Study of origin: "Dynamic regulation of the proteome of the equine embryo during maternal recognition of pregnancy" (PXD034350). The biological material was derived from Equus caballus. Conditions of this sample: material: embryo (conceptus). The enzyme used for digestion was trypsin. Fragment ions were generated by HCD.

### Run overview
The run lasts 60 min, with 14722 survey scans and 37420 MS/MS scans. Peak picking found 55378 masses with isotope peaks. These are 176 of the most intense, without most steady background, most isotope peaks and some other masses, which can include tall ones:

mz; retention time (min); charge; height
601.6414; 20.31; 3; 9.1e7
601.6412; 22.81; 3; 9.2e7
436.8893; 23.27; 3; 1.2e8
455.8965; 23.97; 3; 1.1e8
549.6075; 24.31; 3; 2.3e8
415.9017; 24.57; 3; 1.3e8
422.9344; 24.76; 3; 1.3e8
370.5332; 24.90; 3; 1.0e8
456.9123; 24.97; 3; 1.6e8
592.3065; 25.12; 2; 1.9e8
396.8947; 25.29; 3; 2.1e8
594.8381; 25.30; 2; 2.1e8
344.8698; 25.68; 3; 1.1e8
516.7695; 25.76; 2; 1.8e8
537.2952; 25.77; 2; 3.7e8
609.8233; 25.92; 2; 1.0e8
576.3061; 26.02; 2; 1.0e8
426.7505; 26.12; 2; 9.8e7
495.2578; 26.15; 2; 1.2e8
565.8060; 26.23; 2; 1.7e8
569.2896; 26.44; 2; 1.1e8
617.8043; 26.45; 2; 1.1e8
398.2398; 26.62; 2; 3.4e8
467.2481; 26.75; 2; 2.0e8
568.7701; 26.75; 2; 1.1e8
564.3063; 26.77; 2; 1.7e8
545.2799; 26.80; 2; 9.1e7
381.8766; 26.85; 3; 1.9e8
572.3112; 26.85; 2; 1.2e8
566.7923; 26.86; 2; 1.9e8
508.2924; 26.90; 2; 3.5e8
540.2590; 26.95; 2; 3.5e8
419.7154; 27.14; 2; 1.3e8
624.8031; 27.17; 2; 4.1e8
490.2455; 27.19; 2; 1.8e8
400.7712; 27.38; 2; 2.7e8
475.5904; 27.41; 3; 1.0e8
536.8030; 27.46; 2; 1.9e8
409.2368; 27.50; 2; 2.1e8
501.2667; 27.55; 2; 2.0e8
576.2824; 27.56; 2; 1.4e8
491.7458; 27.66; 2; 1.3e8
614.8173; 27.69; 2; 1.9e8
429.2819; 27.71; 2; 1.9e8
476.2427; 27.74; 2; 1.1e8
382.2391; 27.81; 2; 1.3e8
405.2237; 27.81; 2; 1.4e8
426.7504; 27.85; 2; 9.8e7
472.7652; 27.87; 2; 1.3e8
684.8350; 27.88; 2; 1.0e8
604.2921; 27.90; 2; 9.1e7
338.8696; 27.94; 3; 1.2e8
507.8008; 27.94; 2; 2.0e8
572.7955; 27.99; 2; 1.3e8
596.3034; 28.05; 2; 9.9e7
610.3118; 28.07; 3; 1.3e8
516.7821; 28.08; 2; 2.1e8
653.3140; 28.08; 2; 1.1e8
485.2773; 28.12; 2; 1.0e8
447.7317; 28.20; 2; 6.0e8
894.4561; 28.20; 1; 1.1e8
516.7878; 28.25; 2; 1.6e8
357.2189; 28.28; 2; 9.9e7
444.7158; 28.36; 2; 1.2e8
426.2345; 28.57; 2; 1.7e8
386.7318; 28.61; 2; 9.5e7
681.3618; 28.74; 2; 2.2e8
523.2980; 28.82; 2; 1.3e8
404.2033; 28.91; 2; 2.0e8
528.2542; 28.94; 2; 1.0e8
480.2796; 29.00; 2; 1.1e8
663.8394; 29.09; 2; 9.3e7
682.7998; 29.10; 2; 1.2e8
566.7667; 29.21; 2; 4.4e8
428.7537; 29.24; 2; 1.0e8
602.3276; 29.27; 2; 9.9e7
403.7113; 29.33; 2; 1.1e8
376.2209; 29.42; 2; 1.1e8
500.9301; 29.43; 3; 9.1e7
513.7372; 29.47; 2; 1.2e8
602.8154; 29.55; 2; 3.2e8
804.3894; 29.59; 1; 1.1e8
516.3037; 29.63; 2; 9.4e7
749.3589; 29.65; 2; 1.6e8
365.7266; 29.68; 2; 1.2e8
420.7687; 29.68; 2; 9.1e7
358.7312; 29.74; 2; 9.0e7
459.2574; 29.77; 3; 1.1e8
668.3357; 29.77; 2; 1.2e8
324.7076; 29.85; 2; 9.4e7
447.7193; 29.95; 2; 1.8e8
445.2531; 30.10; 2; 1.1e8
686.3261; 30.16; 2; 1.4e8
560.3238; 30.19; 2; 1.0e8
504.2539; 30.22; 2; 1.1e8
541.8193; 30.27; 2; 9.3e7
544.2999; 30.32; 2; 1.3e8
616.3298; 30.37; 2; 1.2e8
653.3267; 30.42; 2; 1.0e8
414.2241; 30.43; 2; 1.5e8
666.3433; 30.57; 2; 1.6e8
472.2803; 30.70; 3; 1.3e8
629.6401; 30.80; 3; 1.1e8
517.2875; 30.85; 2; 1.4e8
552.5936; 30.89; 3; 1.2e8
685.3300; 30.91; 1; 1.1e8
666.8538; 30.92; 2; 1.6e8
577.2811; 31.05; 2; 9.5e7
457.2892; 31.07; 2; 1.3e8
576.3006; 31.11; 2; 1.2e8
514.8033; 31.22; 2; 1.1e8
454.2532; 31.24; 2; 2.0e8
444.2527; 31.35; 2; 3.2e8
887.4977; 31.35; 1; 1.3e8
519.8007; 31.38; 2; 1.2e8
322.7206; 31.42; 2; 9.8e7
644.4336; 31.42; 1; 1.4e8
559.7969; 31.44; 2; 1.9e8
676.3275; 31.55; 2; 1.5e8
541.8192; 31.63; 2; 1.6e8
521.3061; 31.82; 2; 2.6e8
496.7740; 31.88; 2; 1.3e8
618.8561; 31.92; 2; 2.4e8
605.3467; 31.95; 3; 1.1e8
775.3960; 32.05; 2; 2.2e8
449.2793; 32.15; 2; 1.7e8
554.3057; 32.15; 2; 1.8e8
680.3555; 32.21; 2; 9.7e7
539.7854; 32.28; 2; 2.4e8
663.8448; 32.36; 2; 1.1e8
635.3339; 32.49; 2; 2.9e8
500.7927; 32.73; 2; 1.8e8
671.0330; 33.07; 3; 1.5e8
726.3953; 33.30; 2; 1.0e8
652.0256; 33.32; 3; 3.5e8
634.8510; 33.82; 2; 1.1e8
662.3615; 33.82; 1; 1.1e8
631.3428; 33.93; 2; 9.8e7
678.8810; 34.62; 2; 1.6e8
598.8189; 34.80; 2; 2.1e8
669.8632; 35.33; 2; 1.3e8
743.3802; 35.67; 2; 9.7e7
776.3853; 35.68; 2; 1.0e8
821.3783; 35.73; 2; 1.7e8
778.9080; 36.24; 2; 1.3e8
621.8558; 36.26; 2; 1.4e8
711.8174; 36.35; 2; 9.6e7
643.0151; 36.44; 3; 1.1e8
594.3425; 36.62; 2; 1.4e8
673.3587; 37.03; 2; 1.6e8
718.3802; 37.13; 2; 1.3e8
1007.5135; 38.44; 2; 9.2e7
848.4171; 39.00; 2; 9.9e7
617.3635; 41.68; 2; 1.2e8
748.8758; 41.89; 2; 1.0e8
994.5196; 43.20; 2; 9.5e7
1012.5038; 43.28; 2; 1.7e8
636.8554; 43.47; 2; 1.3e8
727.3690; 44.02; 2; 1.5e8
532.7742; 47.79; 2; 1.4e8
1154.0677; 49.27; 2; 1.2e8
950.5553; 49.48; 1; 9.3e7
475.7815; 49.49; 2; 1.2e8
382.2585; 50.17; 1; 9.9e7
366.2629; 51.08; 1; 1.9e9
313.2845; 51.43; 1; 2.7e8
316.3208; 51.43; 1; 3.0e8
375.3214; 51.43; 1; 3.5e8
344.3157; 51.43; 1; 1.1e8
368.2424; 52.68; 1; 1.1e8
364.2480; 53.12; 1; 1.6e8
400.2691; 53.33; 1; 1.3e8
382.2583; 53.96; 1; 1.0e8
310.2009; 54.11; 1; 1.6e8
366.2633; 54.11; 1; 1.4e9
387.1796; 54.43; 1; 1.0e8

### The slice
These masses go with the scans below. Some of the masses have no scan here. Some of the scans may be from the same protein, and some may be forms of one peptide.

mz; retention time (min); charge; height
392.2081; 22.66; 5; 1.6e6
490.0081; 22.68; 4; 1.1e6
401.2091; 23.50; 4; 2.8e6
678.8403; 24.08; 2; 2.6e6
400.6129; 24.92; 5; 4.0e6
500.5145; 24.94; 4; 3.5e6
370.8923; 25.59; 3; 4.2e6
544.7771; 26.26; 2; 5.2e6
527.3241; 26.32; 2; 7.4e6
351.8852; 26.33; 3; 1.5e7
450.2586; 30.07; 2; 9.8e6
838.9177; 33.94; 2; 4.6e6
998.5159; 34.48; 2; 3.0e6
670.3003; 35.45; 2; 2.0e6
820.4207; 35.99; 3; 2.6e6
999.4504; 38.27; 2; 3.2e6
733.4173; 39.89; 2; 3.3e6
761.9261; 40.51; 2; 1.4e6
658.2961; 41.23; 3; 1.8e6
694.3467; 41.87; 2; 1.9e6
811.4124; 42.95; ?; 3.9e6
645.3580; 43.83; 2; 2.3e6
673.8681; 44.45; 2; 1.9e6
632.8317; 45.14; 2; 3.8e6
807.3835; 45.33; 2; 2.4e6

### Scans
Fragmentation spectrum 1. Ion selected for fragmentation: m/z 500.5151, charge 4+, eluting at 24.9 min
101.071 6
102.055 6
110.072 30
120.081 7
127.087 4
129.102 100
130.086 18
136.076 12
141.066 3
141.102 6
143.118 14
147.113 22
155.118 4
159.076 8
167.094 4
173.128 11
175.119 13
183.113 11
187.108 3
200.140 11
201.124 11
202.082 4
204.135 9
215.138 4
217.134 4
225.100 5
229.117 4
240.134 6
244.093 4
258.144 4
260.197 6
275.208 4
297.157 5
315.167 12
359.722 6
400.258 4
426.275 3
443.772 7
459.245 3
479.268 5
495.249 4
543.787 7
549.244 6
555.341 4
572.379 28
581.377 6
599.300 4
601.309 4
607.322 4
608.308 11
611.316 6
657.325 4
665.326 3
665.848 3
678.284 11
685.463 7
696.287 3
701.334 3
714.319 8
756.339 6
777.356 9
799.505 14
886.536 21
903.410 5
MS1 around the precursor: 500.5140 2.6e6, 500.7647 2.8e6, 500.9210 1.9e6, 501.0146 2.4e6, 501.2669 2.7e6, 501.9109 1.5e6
Plausible peptides: {"AKLDSHQDTGIDHHALLK": "90%"}
Source protein: Nucleobindin 2 (NUCB2, A0A9L0TMZ6)
Peak identities:
101.071 imm(Q)
110.072 imm(H)
129.102 y1-H2O
130.086 y1-NH3
147.113 y1
183.113 b2-NH3
200.140 b2
258.144 b5++
260.197 y2
359.722 y6++
459.245 internal-HHAL
581.377 y5
665.848 y12-NH3++

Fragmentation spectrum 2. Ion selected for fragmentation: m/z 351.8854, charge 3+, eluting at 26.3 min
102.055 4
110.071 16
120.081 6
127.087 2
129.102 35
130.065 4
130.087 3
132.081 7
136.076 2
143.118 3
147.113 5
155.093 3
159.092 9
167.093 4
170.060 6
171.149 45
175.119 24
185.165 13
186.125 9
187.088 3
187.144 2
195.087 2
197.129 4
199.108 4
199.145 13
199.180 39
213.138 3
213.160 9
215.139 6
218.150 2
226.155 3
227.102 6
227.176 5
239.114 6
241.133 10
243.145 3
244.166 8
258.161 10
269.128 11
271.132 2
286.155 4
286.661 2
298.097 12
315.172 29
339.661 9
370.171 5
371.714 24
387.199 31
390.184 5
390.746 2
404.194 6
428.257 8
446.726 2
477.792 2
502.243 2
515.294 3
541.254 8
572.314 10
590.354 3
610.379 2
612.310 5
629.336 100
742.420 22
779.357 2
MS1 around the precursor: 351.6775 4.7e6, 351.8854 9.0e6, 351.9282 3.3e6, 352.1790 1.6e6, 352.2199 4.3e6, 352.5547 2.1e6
Plausible peptides: {"VVLIGGKPDR": "99%"}
Source protein: Heterogeneous nuclear ribonucleoprotein K (HNRNPK, F6Q4Q1)
Peak identities:
171.149 a2
175.119 y1
185.165 internal-VL-CO
186.125 internal-GK
199.145 b2
199.180 internal-LI-CO
213.160 internal-VL
226.155 internal-KP
227.176 internal-LI
243.145 internal-GGK
286.661 y5++
315.172 y6++
370.171 y3-NH3
371.714 y7++
387.199 y3
428.257 y8++
477.792 y9++
515.294 y4
572.314 y5
612.310 y6-NH3
629.336 y6
742.420 y7

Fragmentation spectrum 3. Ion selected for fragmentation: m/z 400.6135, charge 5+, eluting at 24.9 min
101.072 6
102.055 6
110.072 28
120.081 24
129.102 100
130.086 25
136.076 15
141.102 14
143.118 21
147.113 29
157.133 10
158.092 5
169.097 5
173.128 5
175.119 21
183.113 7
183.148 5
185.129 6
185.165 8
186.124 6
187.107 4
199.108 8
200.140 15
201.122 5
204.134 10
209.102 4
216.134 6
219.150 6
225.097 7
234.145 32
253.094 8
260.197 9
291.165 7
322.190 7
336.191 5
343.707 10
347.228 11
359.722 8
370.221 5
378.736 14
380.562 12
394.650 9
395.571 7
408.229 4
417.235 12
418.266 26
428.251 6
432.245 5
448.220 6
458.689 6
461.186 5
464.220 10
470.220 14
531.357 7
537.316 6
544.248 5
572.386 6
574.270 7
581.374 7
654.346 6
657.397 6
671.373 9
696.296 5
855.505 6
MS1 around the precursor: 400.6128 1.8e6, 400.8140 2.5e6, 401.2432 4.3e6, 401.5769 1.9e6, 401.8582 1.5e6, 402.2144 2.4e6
The same neutral mass as scan 1, in a different charge state and at about the same time. Shared peaks include scan 1's b2, y1, y2, y5 and y6++.
Plausible peptides: {"AKLDSHQDTGIDHHALLK": "90%"}
Source protein: Nucleobindin 2 (NUCB2, A0A9L0TMZ6)
Peak identities:
101.072 imm(Q)
110.072 imm(H)
129.102 y1-H2O
130.086 y1-NH3
147.113 y1
183.113 b2-NH3
200.140 b2
260.197 y2
322.190 internal-HAL
359.722 y6++
408.229 y7-H2O++
417.235 y7++
428.251 b4
448.220 b8++
461.186 internal-DHHA
581.374 y5

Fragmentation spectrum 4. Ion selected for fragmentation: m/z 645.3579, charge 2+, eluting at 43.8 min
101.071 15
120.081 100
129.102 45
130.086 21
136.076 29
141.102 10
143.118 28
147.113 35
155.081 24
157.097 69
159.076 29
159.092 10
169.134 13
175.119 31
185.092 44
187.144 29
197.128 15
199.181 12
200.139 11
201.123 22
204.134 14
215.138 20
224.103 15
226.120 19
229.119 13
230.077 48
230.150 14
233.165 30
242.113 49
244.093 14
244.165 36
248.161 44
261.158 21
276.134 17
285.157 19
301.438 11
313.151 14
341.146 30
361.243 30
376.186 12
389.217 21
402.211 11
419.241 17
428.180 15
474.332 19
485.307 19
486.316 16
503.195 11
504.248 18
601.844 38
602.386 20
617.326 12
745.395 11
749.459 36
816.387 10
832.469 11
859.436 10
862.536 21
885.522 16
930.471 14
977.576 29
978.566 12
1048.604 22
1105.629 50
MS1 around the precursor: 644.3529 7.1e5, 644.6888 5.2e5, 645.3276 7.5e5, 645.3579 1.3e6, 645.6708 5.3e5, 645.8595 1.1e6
Plausible peptides: {"SPGADLFQILTK": "99%"}
Source protein: Triokinase/FMN cyclase (TKFC, A0A9L0T180)
Peak identities:
101.071 imm(Q)
120.081 imm(F)
129.102 y1-H2O
130.086 y1-NH3
147.113 y1
155.081 internal-PG
157.097 a2
185.092 b2
187.144 internal-LT-CO
197.128 internal-LT-H2O
201.123 internal-DL-CO
215.138 internal-LT
224.103 b3-H2O
226.120 internal-PGA
229.119 internal-DL
230.150 y2-H2O
233.165 internal-LF-CO
242.113 b3
244.093 internal-GAD
248.161 y2
261.158 internal-LF
276.134 internal-FQ
285.157 a4
313.151 b4
341.146 internal-PGAD
361.243 y3
376.186 internal-DLF
389.217 internal-LFQ
428.180 b5
474.332 y4
504.248 internal-DLFQ
601.844 y11++
602.386 y5
749.459 y6
816.387 b8
862.536 y7
977.576 y8
1048.604 y9
1105.629 y10

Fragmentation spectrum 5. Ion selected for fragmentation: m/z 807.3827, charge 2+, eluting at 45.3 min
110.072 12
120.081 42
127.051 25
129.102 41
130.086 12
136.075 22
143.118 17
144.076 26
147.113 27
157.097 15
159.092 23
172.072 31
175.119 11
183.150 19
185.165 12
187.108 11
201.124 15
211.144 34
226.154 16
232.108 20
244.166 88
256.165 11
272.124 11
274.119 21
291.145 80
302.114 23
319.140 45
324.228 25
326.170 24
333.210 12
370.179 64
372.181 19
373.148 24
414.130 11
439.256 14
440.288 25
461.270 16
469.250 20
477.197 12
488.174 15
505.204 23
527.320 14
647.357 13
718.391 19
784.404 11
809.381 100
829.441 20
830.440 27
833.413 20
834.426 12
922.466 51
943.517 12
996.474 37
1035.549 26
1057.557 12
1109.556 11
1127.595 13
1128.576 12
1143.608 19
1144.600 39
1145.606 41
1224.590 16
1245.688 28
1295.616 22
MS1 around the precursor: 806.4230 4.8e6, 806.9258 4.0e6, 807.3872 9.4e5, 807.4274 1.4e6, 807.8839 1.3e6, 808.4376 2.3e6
Plausible peptides: {"(+57.02)-NFADIYDAWQSVK": "60%"}
Source protein: Alpha-galactosidase (GLA, A0A9L0SJG7), if the peptide is right
Peak identities:
120.081 imm(F)
129.102 y1-H2O
130.086 y1-NH3
136.075 imm(Y)
144.076 a1
147.113 y1
159.092 imm(W)
172.072 b1
291.145 a2
302.114 b2-NH3
319.140 b2
333.210 y3
373.148 b3-NH3
461.270 y4
488.174 b4-NH3
505.204 b4
647.357 y5
718.391 y6
833.413 y7
996.474 y8
1109.556 y9
1224.590 y10
1295.616 y11

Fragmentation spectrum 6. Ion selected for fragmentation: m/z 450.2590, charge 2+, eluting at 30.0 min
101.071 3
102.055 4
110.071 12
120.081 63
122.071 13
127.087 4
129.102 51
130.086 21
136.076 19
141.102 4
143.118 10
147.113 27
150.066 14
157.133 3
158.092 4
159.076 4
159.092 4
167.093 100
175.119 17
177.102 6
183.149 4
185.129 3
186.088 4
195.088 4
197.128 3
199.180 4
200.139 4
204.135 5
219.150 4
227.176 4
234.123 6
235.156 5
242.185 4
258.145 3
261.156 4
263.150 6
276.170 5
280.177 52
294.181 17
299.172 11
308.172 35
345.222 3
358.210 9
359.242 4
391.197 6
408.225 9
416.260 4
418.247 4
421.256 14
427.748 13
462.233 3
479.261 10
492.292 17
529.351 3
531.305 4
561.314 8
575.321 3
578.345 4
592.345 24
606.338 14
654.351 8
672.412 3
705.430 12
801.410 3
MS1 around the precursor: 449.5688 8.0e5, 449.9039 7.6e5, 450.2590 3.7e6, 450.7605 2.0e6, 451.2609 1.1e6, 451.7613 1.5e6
Plausible peptides: {"(+57.02)-HILANFK": "65%", "H(+57.02)ILANFK": "25%"}
These differ only in where the modification sits.
Source protein: Translationally-controlled tumor protein (TPT1, A0A5F5Q2I3)
Peak identities for the leading candidate:
110.071 imm(H)
120.081 imm(F)
129.102 y1-H2O
130.086 y1-NH3
147.113 y1
157.133 internal-LA-CO
158.092 internal-AN-CO
167.093 a1
185.129 internal-LA
186.088 internal-AN
195.088 b1
199.180 internal-IL-CO
227.176 internal-IL
276.170 y2-H2O
280.177 a2
294.181 y2
299.172 internal-LAN
308.172 b2
391.197 y3-NH3
408.225 y3
421.256 b3
462.233 y4-NH3
479.261 y4
492.292 b4
575.321 y5-NH3
578.345 a5
592.345 y5
606.338 b5
705.430 y6

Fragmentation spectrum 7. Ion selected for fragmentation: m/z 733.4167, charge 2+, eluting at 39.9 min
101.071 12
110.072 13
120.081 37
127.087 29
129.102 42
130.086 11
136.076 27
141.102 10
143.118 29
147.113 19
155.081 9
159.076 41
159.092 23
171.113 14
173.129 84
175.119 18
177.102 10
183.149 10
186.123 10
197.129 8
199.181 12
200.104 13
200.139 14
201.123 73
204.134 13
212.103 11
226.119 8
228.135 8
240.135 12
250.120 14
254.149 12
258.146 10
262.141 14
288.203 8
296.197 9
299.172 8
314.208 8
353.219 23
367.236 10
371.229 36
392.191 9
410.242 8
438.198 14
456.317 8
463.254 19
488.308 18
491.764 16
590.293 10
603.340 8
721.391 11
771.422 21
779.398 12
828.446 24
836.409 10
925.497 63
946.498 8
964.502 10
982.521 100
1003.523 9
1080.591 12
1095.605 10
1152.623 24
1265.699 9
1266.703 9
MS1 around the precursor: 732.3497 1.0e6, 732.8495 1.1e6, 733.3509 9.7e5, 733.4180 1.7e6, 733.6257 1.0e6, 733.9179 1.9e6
Plausible peptides: {"TVLGIGPGPADLIDK": "99%"}
Source protein: Peptidyl-tRNA hydrolase 2, mitochondrial (PTRH2, A0A9L0T7V4)
Peak identities:
127.087 internal-GP-CO
129.102 y1-H2O
130.086 y1-NH3
143.118 internal-LG-CO
147.113 y1
155.081 internal-GP
171.113 internal-LG
173.129 a2
201.123 b2
212.103 internal-GPG
226.119 internal-GPA
228.135 internal-GIG
262.141 y2
296.197 b3-H2O
314.208 b3
353.219 b4-H2O
371.229 b4
438.198 internal-PGPAD
463.254 y9++
488.308 y4
491.764 y10++
603.340 y5
771.422 y7
828.446 y8
925.497 y9
964.502 y10-H2O
982.521 y10
1095.605 y11
1152.623 y12
1265.699 y13
1266.703 y13 isotope

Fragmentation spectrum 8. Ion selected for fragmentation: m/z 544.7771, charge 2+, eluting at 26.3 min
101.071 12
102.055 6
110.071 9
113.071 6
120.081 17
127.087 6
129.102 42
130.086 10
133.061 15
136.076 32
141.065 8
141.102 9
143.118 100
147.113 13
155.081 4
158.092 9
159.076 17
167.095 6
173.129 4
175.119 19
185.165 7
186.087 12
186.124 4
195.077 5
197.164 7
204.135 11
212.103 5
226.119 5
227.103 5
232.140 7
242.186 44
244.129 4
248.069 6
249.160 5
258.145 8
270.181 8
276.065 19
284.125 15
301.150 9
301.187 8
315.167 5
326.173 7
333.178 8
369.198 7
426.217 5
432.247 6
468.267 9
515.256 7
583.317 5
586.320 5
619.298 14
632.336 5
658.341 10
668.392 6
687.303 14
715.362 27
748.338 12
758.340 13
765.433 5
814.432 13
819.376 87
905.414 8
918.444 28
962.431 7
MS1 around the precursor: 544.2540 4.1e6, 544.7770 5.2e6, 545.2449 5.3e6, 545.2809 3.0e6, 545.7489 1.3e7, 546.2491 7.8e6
Plausible peptides: {"(+57.02)-IVAEC(+57.02)NAVR": "80%"}
Source protein: Catenin alpha-1 (CTNNA1, A0A9L0RRN9), if the peptide is right
Peak identities:
102.055 imm(E)
143.118 a1
158.092 y1-NH3
175.119 y1
242.186 a2
270.181 b2
619.298 y5
748.338 y6
819.376 y7
918.444 y8

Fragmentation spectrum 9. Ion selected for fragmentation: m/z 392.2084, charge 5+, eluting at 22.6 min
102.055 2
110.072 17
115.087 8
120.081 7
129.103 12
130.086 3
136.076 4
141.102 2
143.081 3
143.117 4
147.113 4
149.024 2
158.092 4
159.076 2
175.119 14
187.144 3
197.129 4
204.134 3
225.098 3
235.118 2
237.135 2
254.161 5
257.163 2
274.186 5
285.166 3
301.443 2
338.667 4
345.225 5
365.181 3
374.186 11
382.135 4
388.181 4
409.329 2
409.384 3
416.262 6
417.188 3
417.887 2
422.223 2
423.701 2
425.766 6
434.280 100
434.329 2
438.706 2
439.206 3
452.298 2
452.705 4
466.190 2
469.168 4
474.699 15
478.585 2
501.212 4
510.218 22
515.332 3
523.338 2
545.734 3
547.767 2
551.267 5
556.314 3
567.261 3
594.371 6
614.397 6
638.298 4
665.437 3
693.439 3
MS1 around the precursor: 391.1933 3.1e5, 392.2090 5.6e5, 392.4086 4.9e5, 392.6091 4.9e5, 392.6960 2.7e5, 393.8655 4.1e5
Plausible peptides: {"AAGRHESHEDPRVVAAVR": "99%"}
Source protein: Nipsnap homolog 3B (NIPSNAP3A, A0A9L0T788)
Peak identities:
102.055 imm(E)
110.072 imm(H)
115.087 a2
143.081 b2
158.092 y1-NH3
175.119 y1
225.098 internal-SH
254.161 internal-PR
257.163 y2-NH3
274.186 y2
285.166 internal-AGR
345.225 y3
382.135 internal-HED
416.262 y4
422.223 internal-AGRH
423.701 b8++
425.766 y8-NH3++
434.280 y8++
452.298 internal-PRVV
469.168 internal-SHED
515.332 y5
523.338 internal-PRVVA
545.734 b10++
556.314 y10++
594.371 internal-PRVVAA
614.397 y6

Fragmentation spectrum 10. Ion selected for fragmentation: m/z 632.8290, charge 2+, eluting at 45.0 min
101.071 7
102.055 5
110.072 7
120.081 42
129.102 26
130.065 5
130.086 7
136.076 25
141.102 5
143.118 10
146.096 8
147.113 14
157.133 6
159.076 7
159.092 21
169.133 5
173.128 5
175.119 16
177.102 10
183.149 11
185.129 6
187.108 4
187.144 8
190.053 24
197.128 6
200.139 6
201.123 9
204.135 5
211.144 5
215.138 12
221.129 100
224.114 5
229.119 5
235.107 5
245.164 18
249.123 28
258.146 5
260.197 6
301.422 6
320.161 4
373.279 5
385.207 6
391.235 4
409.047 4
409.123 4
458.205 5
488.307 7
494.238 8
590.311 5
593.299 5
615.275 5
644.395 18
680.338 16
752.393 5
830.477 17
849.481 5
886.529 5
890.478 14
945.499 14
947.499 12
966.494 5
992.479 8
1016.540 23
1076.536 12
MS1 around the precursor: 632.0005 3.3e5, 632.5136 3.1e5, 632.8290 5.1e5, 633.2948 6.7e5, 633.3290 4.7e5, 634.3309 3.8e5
Plausible peptides: {"TFADWGVDLLK": "99%"}
Source protein: Alpha-galactosidase (GLA, A0A9L0SJG7)
Peak identities:
120.081 imm(F)
129.102 y1-H2O
130.086 y1-NH3
147.113 y1
159.092 imm(W)
201.123 internal-DL-CO
221.129 a2
229.119 internal-DL
249.123 b2
260.197 y2
320.161 b3
373.279 y3
385.207 internal-GVDL
458.205 internal-DWGV
488.307 y4
644.395 y6
830.477 y7
945.499 y8
1016.540 y9

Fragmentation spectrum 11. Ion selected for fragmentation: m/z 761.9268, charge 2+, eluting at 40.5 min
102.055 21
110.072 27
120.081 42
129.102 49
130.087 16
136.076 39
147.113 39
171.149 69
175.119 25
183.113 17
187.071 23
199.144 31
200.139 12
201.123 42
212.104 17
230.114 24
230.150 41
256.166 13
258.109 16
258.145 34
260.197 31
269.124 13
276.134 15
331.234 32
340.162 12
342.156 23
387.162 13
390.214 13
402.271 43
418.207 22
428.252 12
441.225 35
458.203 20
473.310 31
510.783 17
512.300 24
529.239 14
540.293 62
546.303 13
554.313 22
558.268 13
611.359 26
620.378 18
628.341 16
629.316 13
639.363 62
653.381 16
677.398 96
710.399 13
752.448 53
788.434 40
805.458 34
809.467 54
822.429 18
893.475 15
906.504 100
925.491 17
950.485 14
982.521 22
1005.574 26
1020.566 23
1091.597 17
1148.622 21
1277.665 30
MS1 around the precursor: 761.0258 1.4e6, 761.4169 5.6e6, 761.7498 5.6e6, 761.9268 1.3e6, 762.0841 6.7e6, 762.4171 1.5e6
Plausible peptides: no reliable match

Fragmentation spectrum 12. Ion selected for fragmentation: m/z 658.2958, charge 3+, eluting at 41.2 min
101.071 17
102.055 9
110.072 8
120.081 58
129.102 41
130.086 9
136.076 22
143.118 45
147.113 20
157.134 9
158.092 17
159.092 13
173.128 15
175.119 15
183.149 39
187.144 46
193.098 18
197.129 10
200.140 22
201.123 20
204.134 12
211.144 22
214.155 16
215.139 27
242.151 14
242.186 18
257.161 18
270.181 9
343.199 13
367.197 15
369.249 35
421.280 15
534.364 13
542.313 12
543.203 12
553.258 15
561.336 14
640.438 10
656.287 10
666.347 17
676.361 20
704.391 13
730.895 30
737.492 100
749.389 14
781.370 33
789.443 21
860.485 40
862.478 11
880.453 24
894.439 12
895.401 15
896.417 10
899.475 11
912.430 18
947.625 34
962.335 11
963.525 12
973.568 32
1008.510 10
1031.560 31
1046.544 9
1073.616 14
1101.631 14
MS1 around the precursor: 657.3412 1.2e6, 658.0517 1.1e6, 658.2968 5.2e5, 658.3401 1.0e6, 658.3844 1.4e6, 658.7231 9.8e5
Plausible peptides: {"FDGC(+57.02)HFDTLVDLADGYK": "90%"}
Source protein: Alpha-galactosidase (GLA, A0A9L0SJG7)
Peak identities:
110.072 imm(H)
120.081 imm(F)
129.102 y1-H2O
130.086 y1-NH3
136.076 imm(Y)
147.113 y1
367.197 y3
553.258 y5
666.347 y6
781.370 y7
880.453 y8
962.335 b8-H2O

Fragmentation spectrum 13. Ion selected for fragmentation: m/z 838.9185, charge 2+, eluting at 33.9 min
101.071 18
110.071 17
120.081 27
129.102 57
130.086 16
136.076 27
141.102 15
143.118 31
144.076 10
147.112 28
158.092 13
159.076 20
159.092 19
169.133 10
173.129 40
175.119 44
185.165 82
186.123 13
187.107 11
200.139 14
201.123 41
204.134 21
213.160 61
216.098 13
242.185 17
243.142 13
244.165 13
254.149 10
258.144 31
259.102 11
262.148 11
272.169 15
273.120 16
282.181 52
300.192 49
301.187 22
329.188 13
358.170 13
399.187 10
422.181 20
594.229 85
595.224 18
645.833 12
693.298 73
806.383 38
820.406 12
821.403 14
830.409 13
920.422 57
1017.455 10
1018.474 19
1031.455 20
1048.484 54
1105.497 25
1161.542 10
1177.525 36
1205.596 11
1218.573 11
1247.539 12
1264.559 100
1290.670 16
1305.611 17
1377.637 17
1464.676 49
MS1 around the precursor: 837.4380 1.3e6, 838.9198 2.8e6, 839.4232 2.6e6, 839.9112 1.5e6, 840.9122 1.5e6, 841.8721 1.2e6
Plausible peptides: {"LVSLSEQNLVD(+57.02)C(+57.02)SR": "90%"}
Source protein: Cathepsin V (CTSV, F7BPX8)
Peak identities:
101.071 imm(Q)
158.092 y1-NH3
173.129 internal-SL-CO
175.119 y1
185.165 a2
187.107 internal-VS
201.123 internal-SL
213.160 b2
262.148 y2
282.181 b3-H2O
300.192 b3
422.181 y3
594.229 y4
693.298 y5
806.383 y6
830.409 precursor-NH3++
920.422 y7
1031.455 y8-NH3
1048.484 y8
1177.525 y9
1247.539 y10-NH3
1264.559 y10
1377.637 y11
1464.676 y12

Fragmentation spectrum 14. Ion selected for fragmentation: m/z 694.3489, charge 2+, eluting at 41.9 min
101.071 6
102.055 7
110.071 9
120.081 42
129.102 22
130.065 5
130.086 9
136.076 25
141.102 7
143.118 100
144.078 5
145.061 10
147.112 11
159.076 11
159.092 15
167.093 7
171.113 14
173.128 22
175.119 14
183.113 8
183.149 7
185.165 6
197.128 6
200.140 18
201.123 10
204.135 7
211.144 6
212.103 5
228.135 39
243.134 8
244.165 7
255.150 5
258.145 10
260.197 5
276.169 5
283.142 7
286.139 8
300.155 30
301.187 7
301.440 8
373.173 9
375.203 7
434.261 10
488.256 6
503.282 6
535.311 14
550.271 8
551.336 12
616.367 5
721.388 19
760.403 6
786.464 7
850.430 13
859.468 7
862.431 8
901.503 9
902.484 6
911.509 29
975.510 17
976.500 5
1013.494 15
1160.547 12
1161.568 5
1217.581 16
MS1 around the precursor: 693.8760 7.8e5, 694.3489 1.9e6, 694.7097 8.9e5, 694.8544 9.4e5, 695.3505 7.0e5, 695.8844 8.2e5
Plausible peptides: {"(+57.02)-LGFYEWTSSLK": "85%"}
Source protein: Alpha-galactosidase (GLA, A0A9L0SJG7)
Peak identities:
102.055 imm(E)
120.081 imm(F)
129.102 y1-H2O
130.086 y1-NH3
136.076 imm(Y)
143.118 a1
147.112 y1
159.092 imm(W)
171.113 b1
173.128 internal-SL-CO
183.113 internal-SL-H2O
200.140 a2
201.123 internal-SL
228.135 b2
260.197 y2
375.203 b3
434.261 y4
535.311 y5
721.388 y6
850.430 y7
1013.494 y8
1217.581 y10

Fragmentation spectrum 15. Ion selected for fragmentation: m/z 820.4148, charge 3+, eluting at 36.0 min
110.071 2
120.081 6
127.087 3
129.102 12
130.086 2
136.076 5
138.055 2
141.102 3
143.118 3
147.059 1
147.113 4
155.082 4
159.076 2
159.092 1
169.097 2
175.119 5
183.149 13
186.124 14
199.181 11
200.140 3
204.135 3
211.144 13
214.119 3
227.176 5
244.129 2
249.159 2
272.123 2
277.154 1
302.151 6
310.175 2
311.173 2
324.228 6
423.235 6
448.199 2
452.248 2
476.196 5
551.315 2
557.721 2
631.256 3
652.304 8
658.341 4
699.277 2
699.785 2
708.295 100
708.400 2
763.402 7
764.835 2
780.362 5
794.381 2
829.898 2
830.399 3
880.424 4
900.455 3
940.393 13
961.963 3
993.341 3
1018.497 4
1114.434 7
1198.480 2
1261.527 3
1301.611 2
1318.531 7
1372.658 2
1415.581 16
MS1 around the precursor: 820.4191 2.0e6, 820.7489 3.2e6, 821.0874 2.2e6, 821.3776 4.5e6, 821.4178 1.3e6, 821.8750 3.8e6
Plausible peptides: {"NVPILYTASQAC(+57.02)LQHPDVAAYK": "99%"}
Source protein: Catenin alpha-1 (CTNNA1, A0A9L0RRN9)
Peak identities:
110.071 imm(H)
129.102 y1-H2O
130.086 y1-NH3
136.076 imm(Y)
147.113 y1
186.124 a2
214.119 b2
310.175 y2
311.173 b3
452.248 y4
551.315 y5
763.402 y7
794.381 y14++
829.898 y15++
830.399 y15++ isotope
880.424 y16++
900.455 y8
961.963 y17++
1018.497 y18++
1301.611 y11
1372.658 y12

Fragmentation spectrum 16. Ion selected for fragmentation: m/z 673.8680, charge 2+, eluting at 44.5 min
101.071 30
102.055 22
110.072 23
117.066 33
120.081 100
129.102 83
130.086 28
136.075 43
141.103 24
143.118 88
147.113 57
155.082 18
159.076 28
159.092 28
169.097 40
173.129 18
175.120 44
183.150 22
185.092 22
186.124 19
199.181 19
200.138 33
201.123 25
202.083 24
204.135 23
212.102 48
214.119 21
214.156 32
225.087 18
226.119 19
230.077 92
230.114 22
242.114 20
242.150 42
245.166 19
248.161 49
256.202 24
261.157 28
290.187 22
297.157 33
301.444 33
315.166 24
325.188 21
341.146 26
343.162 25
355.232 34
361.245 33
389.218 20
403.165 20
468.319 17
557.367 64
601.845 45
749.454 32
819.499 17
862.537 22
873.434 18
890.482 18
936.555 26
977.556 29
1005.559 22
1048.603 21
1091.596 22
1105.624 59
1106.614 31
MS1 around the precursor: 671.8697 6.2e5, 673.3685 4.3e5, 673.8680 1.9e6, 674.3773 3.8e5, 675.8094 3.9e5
Compared with scan 4, this peptide measures about 57.02 Da heavier. Shared peaks include scan 4's y2, y3, y6, y7, y8, y9, y10 and y11++. Moved by the same mass: scan 4's b2 to 242.114.
Plausible peptides: {"(+57.02)-SPGADLFQILTK": "70%"}
Source protein: Triokinase/FMN cyclase (TKFC, A0A9L0T180), if the peptide is right
Peak identities:
101.071 imm(Q)
117.066 a1
120.081 imm(F)
129.102 y1-H2O
130.086 y1-NH3
147.113 y1
214.119 a2
226.119 internal-PGA
242.114 b2
248.161 y2
341.146 internal-PGAD
355.232 internal-QIL
361.245 y3
389.218 internal-LFQ
601.845 y11++
749.454 y6
862.537 y7
977.556 y8
1048.603 y9
1105.624 y10

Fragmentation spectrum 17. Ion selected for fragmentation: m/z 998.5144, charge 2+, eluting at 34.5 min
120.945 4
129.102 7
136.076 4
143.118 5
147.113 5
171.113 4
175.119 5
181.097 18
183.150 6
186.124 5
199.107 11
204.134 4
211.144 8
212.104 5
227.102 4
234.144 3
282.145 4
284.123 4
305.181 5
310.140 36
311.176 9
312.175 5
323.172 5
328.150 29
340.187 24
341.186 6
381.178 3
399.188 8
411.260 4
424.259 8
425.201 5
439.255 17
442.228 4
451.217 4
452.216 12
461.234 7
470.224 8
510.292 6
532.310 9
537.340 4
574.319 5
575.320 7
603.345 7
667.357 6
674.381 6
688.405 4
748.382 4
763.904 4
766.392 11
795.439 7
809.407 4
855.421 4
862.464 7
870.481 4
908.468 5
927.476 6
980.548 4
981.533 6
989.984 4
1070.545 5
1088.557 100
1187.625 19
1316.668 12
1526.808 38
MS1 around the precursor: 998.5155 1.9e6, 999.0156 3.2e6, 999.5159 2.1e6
Plausible peptides: {"AAPTEPLEVPESTAAGGLASK": "99%"}
Source protein: Triokinase/FMN cyclase (TKFC, A0A9L0T180)
Peak identities:
129.102 y1-H2O
143.118 internal-GL-CO
147.113 y1
171.113 internal-GL
181.097 internal-PT-H2O
183.150 internal-PL-CO
199.107 internal-PT
211.144 internal-PL
227.102 internal-EP
234.144 y2
305.181 y3
310.140 internal-PTE-H2O
323.172 b4-H2O
328.150 internal-PTE
340.187 internal-EPL
341.186 b4
399.188 internal-APTE
425.201 internal-PTEP
439.255 internal-PLEV
442.228 a5
452.216 b5-H2O
470.224 b5
532.310 y6
603.345 y7
674.381 y8
763.904 y16++
809.407 b8
862.464 y10
908.468 b9
927.476 y19++
1070.545 y12-H2O
1088.557 y12
1187.625 y13
1316.668 y14
1526.808 y16

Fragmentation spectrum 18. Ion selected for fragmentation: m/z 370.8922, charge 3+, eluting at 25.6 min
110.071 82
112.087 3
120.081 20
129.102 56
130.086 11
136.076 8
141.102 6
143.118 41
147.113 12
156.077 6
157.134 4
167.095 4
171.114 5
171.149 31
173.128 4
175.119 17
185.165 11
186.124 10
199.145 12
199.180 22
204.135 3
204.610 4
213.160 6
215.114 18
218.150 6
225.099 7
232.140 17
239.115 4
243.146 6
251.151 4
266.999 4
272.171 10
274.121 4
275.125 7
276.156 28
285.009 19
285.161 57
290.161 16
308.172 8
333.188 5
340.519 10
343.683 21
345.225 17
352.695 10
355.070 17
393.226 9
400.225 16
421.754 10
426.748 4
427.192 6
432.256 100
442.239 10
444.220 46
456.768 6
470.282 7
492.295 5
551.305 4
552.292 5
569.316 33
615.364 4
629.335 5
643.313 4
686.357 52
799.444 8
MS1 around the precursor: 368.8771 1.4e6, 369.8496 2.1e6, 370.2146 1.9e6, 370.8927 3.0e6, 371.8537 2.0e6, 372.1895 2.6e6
Compared with scan 2, this peptide measures about 57.02 Da heavier. Recurring here: that scan's b2 and y1. Shifted by that mass, divided by the ion's charge: that scan's y3 to 444.220, y5 to 629.335, y6 to 686.357, y6++ to 343.683, y7 to 799.444.
Plausible peptides: {"VVLIGGKPD(+57.02)R": "65%"}
Source protein: Heterogeneous nuclear ribonucleoprotein K (HNRNPK, F6Q4Q1), if the peptide is right
Peak identities:
112.087 imm(R-NH3)
171.149 a2
175.119 y1
199.145 b2
243.146 internal-GGK
343.683 y6++
400.225 y7++
427.192 y3-NH3
444.220 y3
456.768 y8++
629.335 y5
686.357 y6
799.444 y7

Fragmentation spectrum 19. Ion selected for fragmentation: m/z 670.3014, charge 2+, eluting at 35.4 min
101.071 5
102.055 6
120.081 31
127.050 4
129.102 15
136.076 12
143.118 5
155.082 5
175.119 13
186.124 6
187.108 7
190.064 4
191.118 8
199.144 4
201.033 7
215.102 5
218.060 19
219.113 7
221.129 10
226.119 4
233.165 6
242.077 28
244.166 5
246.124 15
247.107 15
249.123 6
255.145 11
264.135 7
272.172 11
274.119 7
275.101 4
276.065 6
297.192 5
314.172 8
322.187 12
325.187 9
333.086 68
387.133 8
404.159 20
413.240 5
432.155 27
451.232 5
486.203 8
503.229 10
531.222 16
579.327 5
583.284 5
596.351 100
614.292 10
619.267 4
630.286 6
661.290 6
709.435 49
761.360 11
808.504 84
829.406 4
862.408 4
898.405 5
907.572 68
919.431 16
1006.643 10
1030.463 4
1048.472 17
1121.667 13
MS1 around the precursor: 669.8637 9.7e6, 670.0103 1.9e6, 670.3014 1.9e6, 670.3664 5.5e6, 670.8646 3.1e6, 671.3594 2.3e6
Plausible peptides: {"QYEGTFYEFR": "99%"}
Source protein: a variant or close relative of Nipsnap homolog 3B (NIPSNAP3A, A0A9L0T788)
Peak identities:
101.071 a1
102.055 imm(E)
120.081 imm(F)
136.076 imm(Y)
175.119 y1
264.135 a2
274.119 b2-H2O
275.101 b2-NH3
322.187 y2
451.232 y3
614.292 y4
661.290 precursor-H2O++
761.360 y5
862.408 y6
919.431 y7
1030.463 y8-H2O
1048.472 y8

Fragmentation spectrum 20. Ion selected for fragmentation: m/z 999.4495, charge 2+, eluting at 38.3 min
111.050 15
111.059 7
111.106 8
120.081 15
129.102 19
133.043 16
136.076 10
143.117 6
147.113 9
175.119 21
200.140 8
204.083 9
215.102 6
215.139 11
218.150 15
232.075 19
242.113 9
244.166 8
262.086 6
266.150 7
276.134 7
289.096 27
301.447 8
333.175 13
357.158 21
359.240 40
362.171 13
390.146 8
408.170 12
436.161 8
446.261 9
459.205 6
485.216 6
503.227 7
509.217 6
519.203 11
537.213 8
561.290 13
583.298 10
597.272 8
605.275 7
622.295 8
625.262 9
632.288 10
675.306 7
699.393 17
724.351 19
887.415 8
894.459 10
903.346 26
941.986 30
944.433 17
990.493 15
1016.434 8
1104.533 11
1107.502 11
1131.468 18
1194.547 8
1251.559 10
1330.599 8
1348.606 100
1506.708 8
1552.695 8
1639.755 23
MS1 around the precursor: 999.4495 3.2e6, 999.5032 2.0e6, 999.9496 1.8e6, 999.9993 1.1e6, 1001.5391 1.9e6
Plausible peptides: {"LTC(+57.02)AGFPGSYGYYDIDAK": "99%"}
Source protein: Alpha-galactosidase (GLA, A0A9L0SJG7)
Peak identities:
120.081 imm(F)
129.102 y1-H2O
133.043 imm(C(cam))
136.076 imm(Y)
147.113 y1
200.140 y2-H2O
215.139 b2
218.150 y2
242.113 internal-PGS
276.134 internal-AGF
289.096 internal-C(+57.02)AG
333.175 y3
357.158 b3-H2O
390.146 internal-TC(+57.02)AG
446.261 y4
485.216 b5-H2O
503.227 b5
561.290 y5
625.262 internal-PGSYGY
632.288 b6-H2O
724.351 y6
887.415 y7
944.433 y8
1107.502 y9
1251.559 y11
1330.599 y12-H2O
1348.606 y12
1552.695 y14

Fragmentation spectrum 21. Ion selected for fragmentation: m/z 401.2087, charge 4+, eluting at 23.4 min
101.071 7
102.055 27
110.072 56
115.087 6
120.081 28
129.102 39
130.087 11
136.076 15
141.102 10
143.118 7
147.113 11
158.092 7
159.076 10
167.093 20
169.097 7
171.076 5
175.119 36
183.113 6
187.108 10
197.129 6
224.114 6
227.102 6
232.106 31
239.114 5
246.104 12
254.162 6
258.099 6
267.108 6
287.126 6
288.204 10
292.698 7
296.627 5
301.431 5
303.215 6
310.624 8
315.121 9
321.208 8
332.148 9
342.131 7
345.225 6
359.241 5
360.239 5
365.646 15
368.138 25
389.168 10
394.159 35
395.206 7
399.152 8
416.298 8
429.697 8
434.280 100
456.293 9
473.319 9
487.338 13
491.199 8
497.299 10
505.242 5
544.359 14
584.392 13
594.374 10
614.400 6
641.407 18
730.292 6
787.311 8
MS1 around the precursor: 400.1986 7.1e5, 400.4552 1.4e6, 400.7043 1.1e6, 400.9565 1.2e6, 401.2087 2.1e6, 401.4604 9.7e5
Against scan 9, the neutral mass is about 355.20 Da lighter. The peaks in common include scan 9's y1, y3, y6 and y8++. Shifted by that mass, divided by the ion's charge: that scan's b8++ to 246.104 (b4++ here), b10++ to 368.138 (b6++ here).
Plausible peptides: {"HESHEDPRVVAAVR": "99%"}
Source protein: Nipsnap homolog 3B (NIPSNAP3A, A0A9L0T788)
Peak identities:
102.055 imm(E)
110.072 imm(H)
158.092 y1-NH3
175.119 y1
239.114 a2
246.104 b4++
267.108 b2
310.624 b5++
342.131 internal-EDP
345.225 y3
368.138 b6++
434.280 y8++
491.199 b4
594.374 internal-PRVVAA
614.400 y6

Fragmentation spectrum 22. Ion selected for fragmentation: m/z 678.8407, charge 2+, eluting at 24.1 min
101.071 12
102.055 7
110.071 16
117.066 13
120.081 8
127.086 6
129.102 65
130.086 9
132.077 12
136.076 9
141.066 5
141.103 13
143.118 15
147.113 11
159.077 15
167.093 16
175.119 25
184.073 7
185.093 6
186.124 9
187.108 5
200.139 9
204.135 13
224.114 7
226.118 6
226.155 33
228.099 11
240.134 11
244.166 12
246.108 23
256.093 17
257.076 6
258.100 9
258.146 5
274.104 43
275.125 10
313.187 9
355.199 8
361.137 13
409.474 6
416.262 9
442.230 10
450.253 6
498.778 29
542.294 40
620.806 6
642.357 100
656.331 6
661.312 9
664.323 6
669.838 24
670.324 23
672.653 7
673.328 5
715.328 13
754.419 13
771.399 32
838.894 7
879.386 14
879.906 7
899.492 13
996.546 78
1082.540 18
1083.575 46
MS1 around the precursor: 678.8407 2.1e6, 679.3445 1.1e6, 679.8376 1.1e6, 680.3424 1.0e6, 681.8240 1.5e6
Plausible peptides: {"SE(+57.02)SPKEPEQLR": "55%", "(+57.02)-SESPKEPEQLR": "20%"}
These differ only in where the modification sits.
Source protein: Heterogeneous nuclear ribonucleoprotein A1 (HNRNPA1, F6YZ44), if the peptide is right
Peak identities for the leading candidate:
101.071 imm(Q)
102.055 imm(E)
175.119 y1
185.093 internal-SP
226.155 internal-PK
240.134 internal-KE-H2O
246.108 a2
256.093 b2-H2O
258.146 internal-KE
274.104 b2
313.187 internal-SPK
355.199 internal-PKE
361.137 b3
416.262 y3
442.230 internal-SPKE
450.253 y7++
498.778 y8++
542.294 y9++
642.357 y5
669.838 precursor-H2O++
670.324 precursor-NH3++
715.328 b6
771.399 y6
899.492 y7
996.546 y8
1083.575 y9

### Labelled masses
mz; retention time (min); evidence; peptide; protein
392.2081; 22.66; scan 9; AAGRHESHEDPRVVAAVR; NIPSNAP3A
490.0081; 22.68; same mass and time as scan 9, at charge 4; AAGRHESHEDPRVVAAVR; NIPSNAP3A
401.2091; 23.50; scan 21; HESHEDPRVVAAVR; NIPSNAP3A
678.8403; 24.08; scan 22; SE(+57.02)SPKEPEQLR (uncertain); HNRNPA1, if the peptide is right
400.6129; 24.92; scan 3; AKLDSHQDTGIDHHALLK; NUCB2
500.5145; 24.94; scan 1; AKLDSHQDTGIDHHALLK; NUCB2
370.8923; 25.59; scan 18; VVLIGGKPD(+57.02)R (uncertain); HNRNPK, if the peptide is right
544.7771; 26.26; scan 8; (+57.02)-IVAEC(+57.02)NAVR (uncertain); CTNNA1, if the peptide is right
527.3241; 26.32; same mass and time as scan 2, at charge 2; VVLIGGKPDR; HNRNPK
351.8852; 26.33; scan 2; VVLIGGKPDR; HNRNPK
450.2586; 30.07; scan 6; (+57.02)-HILANFK (site uncertain); TPT1
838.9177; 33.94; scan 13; LVSLSEQNLVD(+57.02)C(+57.02)SR; CTSV
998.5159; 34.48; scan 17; AAPTEPLEVPESTAAGGLASK; TKFC
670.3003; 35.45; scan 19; QYEGTFYEFR; a variant or close relative of NIPSNAP3A
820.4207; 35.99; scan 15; NVPILYTASQAC(+57.02)LQHPDVAAYK; CTNNA1
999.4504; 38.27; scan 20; LTC(+57.02)AGFPGSYGYYDIDAK; GLA
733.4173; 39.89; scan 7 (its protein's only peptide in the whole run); TVLGIGPGPADLIDK; PTRH2 (rests on one peptide)
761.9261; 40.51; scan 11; not assigned; -
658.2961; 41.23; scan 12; FDGC(+57.02)HFDTLVDLADGYK; GLA
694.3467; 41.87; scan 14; (+57.02)-LGFYEWTSSLK; GLA
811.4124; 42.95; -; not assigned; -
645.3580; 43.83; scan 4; SPGADLFQILTK; TKFC
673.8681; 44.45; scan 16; (+57.02)-SPGADLFQILTK (uncertain); TKFC, if the peptide is right
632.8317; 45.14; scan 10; TFADWGVDLLK; GLA
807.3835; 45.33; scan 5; (+57.02)-NFADIYDAWQSVK (uncertain); GLA, if the peptide is right

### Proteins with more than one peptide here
- Scans 4 and 17: 2 peptides of Triokinase/FMN cyclase (TKFC, A0A9L0T180). These scans cover residues 352-372 and 511-522 of its 673 residues. Scan 16 may belong here too.
- Scans 9, 19 and 21: 3 peptides of Nipsnap homolog 3B (NIPSNAP3A, A0A9L0T788) or of its close relatives.
- Scans 10, 12, 14 and 20: 4 peptides of Alpha-galactosidase (GLA, A0A9L0SJG7). These scans cover residues 144-189 and 453-463 of its 480 residues. Scan 5 may belong here too.